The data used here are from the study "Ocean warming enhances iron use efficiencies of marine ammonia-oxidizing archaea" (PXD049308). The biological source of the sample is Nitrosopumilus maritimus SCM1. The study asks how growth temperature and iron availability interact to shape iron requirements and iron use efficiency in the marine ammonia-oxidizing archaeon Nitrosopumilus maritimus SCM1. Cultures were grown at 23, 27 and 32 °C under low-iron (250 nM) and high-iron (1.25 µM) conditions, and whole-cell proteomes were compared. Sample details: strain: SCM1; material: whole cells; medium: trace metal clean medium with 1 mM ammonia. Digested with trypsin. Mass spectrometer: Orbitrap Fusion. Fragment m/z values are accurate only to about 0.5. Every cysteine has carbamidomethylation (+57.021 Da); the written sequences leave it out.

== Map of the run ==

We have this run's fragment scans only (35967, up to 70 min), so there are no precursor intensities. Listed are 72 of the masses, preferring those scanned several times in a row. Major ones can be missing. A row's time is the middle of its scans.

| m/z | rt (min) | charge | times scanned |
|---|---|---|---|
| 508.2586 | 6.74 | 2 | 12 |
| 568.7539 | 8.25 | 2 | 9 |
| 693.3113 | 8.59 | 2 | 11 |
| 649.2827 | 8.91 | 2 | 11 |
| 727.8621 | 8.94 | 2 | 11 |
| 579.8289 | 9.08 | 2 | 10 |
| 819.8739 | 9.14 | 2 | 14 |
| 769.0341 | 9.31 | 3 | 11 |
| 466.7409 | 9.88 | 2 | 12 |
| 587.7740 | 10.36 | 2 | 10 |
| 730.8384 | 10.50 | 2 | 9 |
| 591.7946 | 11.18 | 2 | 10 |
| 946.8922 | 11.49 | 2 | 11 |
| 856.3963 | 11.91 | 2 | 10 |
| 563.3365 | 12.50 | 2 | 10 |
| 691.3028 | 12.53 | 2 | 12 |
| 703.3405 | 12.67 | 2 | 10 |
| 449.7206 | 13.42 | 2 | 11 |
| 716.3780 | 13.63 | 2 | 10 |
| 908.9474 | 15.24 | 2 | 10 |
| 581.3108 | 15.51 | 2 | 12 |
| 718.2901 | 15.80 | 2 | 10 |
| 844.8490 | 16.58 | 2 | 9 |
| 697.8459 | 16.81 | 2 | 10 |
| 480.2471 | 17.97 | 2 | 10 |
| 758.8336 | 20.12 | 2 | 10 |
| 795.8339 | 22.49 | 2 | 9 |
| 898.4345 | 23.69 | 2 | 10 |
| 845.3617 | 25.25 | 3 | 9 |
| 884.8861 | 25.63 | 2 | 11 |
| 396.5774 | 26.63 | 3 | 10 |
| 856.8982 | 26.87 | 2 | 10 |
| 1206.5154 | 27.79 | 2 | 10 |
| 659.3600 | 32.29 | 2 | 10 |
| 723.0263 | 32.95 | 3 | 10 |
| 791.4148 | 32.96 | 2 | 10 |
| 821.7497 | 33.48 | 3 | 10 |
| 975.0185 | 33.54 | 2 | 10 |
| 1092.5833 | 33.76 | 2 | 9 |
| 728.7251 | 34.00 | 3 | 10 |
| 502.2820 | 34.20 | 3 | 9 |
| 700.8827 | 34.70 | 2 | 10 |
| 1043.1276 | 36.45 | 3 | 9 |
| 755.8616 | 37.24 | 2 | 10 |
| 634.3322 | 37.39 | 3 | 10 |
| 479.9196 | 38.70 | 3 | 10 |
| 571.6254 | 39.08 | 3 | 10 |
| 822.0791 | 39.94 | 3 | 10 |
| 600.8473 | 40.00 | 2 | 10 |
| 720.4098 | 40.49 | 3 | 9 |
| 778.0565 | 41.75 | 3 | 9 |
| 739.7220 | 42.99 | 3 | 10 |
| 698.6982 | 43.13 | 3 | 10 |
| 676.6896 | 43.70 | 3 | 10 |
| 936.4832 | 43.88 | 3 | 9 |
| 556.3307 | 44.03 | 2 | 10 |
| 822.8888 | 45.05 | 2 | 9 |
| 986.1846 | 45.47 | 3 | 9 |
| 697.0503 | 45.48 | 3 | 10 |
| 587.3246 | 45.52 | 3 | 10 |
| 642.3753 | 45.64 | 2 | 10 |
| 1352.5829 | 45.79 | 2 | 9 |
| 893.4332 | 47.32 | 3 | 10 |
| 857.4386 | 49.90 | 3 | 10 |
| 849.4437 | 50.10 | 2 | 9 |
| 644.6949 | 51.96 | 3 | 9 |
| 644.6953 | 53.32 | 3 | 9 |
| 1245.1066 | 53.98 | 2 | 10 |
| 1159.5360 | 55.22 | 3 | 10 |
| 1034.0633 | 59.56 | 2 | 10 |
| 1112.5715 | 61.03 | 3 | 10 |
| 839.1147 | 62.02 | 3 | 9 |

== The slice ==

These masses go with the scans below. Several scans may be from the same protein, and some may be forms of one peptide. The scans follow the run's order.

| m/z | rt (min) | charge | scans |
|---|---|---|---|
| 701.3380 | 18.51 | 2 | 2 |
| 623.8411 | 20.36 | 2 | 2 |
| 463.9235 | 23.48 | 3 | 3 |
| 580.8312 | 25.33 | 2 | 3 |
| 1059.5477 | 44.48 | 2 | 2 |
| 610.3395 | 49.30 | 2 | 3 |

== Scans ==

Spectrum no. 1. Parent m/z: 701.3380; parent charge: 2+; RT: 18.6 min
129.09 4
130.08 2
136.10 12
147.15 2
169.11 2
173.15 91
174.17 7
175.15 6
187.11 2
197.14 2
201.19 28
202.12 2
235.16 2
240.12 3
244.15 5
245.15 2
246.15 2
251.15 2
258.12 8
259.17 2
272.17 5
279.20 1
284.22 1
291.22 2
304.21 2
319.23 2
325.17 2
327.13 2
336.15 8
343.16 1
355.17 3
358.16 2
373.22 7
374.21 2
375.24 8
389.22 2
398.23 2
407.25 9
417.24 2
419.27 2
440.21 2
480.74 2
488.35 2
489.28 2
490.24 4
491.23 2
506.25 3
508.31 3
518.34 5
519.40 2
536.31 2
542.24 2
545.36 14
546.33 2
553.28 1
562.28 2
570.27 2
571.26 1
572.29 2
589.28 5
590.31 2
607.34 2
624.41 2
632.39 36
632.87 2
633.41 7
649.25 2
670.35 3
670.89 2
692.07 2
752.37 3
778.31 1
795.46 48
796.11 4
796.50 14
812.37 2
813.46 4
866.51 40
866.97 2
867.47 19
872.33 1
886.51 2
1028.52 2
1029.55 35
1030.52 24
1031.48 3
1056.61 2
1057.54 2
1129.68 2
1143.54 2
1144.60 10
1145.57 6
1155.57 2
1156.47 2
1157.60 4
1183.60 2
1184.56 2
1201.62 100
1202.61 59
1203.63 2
Assignments:
175.15: y1 +R
375.24: y3 +AE
488.35: y4 +I
545.36: y5 +G
632.39: y6 +S
795.46: y7 +Y
398.23: y7^2
866.51: y8 +A
1029.55: y9 +Y
1144.60: y10 +D
1201.62: y11 +G
201.19: b2 +TV
258.12: b3 +G
373.22: b4 +D
536.31: b5 +Y
607.34: b6 +A
1183.60: y11-H2O
240.12: b3-H2O
355.17: b4-H2O
518.34: b5-H2O
589.28: b6-H2O
752.37: b7-H2O
173.15: a2
508.31: a5
136.10: immonium Y
374.21: b4+i
519.40: b5-H2O+i
546.33: y5+i
590.31: b6-H2O+i
1030.52: y9+i
1145.57: y10+i
1202.61: y11+i
Putative peptide: TVGDYAYSGIAER
Chance of being right: 0.99
Protein: DEAD/DEAH box helicase domain protein (Nmar_0944, A9A2C9)

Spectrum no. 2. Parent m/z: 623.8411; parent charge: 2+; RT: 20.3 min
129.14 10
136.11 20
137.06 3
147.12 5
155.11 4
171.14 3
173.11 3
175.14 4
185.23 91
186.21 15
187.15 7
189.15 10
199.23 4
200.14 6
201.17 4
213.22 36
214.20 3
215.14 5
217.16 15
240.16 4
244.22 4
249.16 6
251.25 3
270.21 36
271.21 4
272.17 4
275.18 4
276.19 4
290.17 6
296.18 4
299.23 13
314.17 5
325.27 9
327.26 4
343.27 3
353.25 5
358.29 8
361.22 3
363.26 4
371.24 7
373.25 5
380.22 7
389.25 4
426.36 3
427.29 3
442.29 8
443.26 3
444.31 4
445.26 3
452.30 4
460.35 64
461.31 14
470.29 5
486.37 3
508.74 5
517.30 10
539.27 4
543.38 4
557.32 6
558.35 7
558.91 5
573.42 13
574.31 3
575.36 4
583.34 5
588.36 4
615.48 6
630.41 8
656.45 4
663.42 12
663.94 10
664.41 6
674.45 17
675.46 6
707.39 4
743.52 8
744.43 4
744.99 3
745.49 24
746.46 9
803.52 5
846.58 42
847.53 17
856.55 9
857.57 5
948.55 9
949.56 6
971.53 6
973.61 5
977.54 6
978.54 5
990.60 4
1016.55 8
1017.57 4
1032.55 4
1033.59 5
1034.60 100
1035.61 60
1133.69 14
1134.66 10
Assignments:
147.12: y1 +K
276.19: y2 +E
363.26: y3 +S
460.35: y4 +P
745.49: y7 +ATL
846.58: y8 +T
977.54: y9 +M
1034.60: y10 +G
1133.69: y11 +V
213.22: b2 +IV
270.21: b3 +G
971.53: b10
129.14: y1-H2O
442.29: y4-H2O
1016.55: y10-H2O
185.23: a2
856.55: a9
573.42: y5 or b6
674.45: y6 or b7
461.31: y4+i
746.46: y7+i
847.53: y8+i
1035.61: y10+i
1134.66: y11+i
Putative peptide: IVGMTATLPSEK
Chance of being right: 0.99
Protein: DEAD/DEAH box helicase domain protein (Nmar_0944, A9A2C9)

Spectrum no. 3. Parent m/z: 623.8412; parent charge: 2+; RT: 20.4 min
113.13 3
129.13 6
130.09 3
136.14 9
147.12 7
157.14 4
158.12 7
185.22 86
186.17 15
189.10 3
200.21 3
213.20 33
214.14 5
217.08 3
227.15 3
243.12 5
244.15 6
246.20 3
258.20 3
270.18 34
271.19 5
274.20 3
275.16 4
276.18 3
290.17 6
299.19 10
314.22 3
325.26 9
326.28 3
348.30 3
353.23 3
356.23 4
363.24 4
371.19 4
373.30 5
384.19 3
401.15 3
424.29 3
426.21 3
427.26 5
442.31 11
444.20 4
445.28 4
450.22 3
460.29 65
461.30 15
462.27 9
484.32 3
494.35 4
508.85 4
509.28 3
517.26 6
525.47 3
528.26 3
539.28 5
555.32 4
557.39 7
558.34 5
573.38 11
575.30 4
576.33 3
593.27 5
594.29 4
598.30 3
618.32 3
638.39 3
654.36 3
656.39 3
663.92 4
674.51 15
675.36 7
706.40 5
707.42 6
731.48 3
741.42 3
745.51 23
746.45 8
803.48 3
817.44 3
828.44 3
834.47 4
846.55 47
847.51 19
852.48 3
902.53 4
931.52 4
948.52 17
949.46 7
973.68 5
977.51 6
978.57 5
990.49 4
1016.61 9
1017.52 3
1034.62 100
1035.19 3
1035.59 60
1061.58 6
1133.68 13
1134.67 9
The same precursor as scan 2 and at about the same time. The peaks in common include scan 2's y1, y3, y4, y7, y8, y9, y10 and y11.
Assignments:
147.12: y1 +K
363.24: y3 +SE
460.29: y4 +P
745.51: y7 +ATL
846.55: y8 +T
977.51: y9 +M
1034.62: y10 +G
1133.68: y11 +V
213.20: b2 +IV
270.18: b3 +G
258.20: y2-H2O
442.31: y4-H2O
1016.61: y10-H2O
484.32: b5-H2O
185.22: a2
573.38: y5 or b6
674.51: y6 or b7
461.30: y4+i
746.45: y7+i
847.51: y8+i
1134.67: y11+i
Putative peptide: IVGMTATLPSEK
Chance of being right: 0.99
Protein: DEAD/DEAH box helicase domain protein (Nmar_0944, A9A2C9)

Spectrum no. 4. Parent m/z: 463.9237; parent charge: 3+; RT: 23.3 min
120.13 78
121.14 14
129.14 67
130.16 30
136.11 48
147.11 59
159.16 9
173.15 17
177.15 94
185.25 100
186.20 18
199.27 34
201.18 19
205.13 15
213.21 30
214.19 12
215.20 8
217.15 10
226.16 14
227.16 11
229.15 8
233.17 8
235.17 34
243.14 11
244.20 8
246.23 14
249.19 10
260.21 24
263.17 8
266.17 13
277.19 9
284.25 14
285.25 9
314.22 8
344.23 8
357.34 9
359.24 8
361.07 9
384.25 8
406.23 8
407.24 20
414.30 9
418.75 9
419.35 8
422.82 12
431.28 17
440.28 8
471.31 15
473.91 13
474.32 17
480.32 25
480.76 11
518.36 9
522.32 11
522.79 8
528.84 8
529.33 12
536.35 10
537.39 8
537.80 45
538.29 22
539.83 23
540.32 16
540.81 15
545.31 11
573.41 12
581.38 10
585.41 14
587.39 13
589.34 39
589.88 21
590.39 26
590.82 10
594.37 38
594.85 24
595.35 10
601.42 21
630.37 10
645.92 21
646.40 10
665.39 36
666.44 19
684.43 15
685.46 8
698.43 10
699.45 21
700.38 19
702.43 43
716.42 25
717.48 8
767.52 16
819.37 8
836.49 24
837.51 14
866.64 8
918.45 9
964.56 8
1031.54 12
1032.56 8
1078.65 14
Assignments:
147.11: y1 +K
260.21: y2 +L
407.24: y3 +F
536.35: y4 +E
699.45: y5 +Y
836.49: y6 +H
964.56: y7 +Q
1078.65: y8 +N
539.83: y8^2
589.34: y9^2 +V
645.92: y10^2 +L
213.21: b2 +VL
129.14: y1-H2O
518.36: y4-H2O
185.25: a2
284.25: a3
418.75: y6^2 or b7-H2O^2
120.13: immonium F
136.11: immonium Y
837.51: y6+i
Putative peptide: VLVNQHYEFLK
Chance of being right: 0.99
Protein: DEAD/DEAH box helicase domain protein (Nmar_0944, A9A2C9)

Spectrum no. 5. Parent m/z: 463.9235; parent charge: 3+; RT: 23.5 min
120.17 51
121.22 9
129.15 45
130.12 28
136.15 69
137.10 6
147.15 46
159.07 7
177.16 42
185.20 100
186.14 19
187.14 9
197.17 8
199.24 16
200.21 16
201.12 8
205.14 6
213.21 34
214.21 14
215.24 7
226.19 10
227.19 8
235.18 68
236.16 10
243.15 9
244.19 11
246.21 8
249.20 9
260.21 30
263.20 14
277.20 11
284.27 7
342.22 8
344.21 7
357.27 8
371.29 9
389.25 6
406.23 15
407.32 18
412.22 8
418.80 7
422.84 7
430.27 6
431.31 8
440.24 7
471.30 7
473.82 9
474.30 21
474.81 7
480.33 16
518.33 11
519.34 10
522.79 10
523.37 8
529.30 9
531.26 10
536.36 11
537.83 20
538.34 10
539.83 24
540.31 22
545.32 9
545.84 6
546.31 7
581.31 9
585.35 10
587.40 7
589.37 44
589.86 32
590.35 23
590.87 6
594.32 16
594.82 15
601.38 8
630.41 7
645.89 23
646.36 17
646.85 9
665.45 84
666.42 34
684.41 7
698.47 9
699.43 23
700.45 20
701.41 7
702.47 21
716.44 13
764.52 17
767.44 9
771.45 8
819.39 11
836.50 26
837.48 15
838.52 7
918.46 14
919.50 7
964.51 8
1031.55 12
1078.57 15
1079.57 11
Same precursor as scan 4 and at about the same time. The peaks in common include that scan's y4, y5, y6, y7, y8, y8^2, y9^2 and y10^2.
Assignments:
147.15: y1 +K
260.21: y2 +L
407.32: y3 +F
536.36: y4 +E
699.43: y5 +Y
836.50: y6 +H
964.51: y7 +Q
1078.57: y8 +N
539.83: y8^2
589.37: y9^2 +V
645.89: y10^2 +L
213.21: b2 +VL
129.15: y1-H2O
389.25: y3-H2O
518.33: y4-H2O
185.20: a2
284.27: a3
120.17: immonium F
136.15: immonium Y
837.48: y6+i
1079.57: y8+i
Putative peptide: VLVNQHYEFLK
Chance of being right: 0.99
Protein: DEAD/DEAH box helicase domain protein (Nmar_0944, A9A2C9)

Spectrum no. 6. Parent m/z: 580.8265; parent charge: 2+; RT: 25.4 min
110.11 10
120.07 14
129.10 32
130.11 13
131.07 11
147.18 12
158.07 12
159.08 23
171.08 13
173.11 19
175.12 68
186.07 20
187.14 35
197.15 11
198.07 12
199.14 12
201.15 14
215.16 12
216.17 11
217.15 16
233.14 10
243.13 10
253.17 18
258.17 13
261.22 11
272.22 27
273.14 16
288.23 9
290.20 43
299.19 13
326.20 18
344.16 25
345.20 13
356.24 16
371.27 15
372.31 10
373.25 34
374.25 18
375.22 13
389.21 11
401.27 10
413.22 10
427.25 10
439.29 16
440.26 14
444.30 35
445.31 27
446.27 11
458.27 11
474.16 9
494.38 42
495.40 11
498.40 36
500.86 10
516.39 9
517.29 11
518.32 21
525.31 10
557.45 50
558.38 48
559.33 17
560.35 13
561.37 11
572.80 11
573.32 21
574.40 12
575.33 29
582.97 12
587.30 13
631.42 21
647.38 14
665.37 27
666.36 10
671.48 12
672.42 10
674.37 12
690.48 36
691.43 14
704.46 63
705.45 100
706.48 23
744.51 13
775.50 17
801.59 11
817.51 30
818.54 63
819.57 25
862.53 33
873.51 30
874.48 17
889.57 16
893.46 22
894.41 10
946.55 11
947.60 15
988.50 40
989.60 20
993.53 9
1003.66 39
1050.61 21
Assignments:
175.12: y1 +R
373.25: y3 +PT
444.30: y4 +A
557.45: y5 +L
704.46: y6 +F
817.51: y7 +L
159.08: b2 +GT
216.17: b3 +G
273.14: b4 +G
344.16: b5 +A
158.07: y1-NH3
258.17: y2-H2O
356.24: y3-NH3
427.25: y4-NH3
198.07: b3-H2O
326.20: b5-H2O
439.29: b6-H2O
120.07: immonium F
Putative peptide: GTGGALFLAPTR
Chance of being right: 0.99
Protein: DEAD/DEAH box helicase domain protein (Nmar_0944, A9A2C9)

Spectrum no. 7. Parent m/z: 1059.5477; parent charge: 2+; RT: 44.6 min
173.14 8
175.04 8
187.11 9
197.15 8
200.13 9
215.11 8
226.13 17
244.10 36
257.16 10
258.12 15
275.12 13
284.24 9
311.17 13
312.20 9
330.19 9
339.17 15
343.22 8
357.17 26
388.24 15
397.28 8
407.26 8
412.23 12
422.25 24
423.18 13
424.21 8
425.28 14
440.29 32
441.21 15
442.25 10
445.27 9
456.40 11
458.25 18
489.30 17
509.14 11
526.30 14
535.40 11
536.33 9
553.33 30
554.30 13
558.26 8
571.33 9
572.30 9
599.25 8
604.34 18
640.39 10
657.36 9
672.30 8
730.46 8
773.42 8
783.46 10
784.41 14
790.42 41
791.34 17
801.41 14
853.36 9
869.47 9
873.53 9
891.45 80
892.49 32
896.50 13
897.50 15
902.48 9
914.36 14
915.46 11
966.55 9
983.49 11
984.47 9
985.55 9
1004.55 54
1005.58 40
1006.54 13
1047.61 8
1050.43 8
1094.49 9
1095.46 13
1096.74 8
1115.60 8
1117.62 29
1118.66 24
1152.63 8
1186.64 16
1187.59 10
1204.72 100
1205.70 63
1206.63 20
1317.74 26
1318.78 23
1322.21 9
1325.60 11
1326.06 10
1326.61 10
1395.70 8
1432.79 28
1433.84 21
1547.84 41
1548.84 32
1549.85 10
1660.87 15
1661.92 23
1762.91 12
Assignments:
275.12: y2 +QK
388.24: y3 +I
489.30: y4 +T
604.34: y5 +D
790.42: y7 +GE
891.45: y8 +T
1004.55: y9 +I
1117.62: y10 +L
1204.72: y11 +S
1317.74: y12 +I
1432.79: y13 +D
1547.84: y14 +D
1660.87: y15 +L
244.10: b2 +EN
357.17: b3 +L
458.25: b4 +T
571.33: b5 +L
801.41: b7 +DD
914.36: b8 +I
257.16: y2-H2O
258.12: y2-NH3
1186.64: y11-H2O
226.13: b2-H2O
339.17: b3-H2O
440.29: b4-H2O
553.33: b5-H2O
783.46: b7-H2O
784.41: b7-NH3
896.50: b8-H2O
897.50: b8-NH3
983.49: b9-H2O
773.42: a7 or y7-NH3
1050.43: precursor-H2O^2
791.34: y7+i
892.49: y8+i
1005.58: y9+i
1118.66: y10+i
1205.70: y11+i
1318.78: y12+i
1433.84: y13+i
1548.84: y14+i
Putative peptide: ENLTLDDISLITGEDTIQK
Chance of being right: 0.99
Protein: DEAD/DEAH box helicase domain protein (Nmar_0944, A9A2C9)

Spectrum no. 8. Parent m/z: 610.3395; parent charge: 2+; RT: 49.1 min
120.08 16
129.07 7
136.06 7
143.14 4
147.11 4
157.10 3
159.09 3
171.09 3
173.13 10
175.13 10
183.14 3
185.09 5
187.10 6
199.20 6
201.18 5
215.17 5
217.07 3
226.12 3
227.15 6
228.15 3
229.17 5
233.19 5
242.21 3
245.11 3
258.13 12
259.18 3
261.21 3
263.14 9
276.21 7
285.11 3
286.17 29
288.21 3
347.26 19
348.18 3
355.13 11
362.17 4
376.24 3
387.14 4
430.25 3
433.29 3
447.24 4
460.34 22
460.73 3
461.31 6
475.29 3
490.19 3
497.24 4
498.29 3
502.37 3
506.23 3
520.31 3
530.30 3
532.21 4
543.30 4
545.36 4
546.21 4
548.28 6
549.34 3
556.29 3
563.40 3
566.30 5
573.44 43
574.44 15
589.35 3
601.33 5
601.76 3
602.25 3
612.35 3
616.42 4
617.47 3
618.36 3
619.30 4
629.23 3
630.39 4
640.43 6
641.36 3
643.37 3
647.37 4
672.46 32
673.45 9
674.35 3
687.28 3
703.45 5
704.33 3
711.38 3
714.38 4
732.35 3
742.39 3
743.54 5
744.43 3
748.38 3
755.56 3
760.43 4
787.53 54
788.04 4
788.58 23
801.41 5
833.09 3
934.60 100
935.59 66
Assignments:
175.13: y1 +R
276.21: y2 +T
347.26: y3 +A
460.34: y4 +I
573.44: y5 +L
672.46: y6 +V
787.53: y7 +D
934.60: y8 +F
173.13: b2 +DG
286.17: b3 +I
433.29: b4 +F
548.28: b5 +D
647.37: b6 +V
760.43: b7 +L
530.30: b5-H2O
742.39: b7-H2O
258.13: a3 or y2-H2O
120.08: immonium F
549.34: b5+i
574.44: y5+i
673.45: y6+i
935.59: y8+i
Putative peptide: DGIFDVLIATR
Chance of being right: 0.99
Protein: DEAD/DEAH box helicase domain protein (Nmar_0944, A9A2C9)

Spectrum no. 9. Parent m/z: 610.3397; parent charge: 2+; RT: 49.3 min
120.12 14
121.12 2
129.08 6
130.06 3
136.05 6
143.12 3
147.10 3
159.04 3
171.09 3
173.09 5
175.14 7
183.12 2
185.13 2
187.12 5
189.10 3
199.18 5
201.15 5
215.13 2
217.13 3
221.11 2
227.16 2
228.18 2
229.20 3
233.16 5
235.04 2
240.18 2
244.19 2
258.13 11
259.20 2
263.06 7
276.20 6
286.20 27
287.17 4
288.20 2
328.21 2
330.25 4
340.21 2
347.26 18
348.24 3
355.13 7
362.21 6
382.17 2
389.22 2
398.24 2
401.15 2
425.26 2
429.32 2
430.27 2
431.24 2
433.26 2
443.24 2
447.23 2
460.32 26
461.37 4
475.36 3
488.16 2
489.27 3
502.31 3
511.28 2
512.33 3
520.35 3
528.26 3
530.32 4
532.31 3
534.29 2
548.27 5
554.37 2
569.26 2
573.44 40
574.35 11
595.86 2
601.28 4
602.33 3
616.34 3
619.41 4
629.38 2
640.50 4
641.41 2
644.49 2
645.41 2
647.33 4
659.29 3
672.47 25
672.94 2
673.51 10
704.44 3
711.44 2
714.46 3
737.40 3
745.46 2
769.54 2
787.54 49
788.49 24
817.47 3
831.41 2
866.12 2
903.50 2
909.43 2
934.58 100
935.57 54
Same precursor as scan 8 and at about the same time. Recurring here: that scan's y1, y2, y3, y4, y5, y6, y7 and y8.
Assignments:
175.14: y1 +R
276.20: y2 +T
347.26: y3 +A
460.32: y4 +I
573.44: y5 +L
672.47: y6 +V
787.54: y7 +D
934.58: y8 +F
173.09: b2 +DG
286.20: b3 +I
433.26: b4 +F
548.27: b5 +D
647.33: b6 +V
330.25: y3-NH3
530.32: b5-H2O
629.38: b6-H2O
258.13: a3 or y2-H2O
120.12: immonium F
461.37: y4+i
574.35: y5+i
788.49: y7+i
935.57: y8+i
Putative peptide: DGIFDVLIATR
Chance of being right: 0.99
Protein: DEAD/DEAH box helicase domain protein (Nmar_0944, A9A2C9)

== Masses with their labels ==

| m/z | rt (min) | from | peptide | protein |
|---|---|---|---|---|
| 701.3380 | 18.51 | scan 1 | TVGDYAYSGIAER | DEAD/DEAH box helicase domain protein (A9A2C9) |
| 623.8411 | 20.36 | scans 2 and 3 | IVGMTATLPSEK | DEAD/DEAH box helicase domain protein (A9A2C9) |
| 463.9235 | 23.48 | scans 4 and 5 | VLVNQHYEFLK | DEAD/DEAH box helicase domain protein (A9A2C9) |
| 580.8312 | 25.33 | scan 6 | GTGGALFLAPTR | DEAD/DEAH box helicase domain protein (A9A2C9) |
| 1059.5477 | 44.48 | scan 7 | ENLTLDDISLITGEDTIQK | DEAD/DEAH box helicase domain protein (A9A2C9) |
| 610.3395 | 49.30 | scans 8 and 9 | DGIFDVLIATR | DEAD/DEAH box helicase domain protein (A9A2C9) |

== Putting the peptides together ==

- Scans 1, 2, 3, 4, 5, 6, 7, 8 and 9: 6 peptides of DEAD/DEAH box helicase domain protein (Nmar_0944, A9A2C9). These scans cover residues 58-99, 141-153, 161-172 and 399-409 of its 502 residues.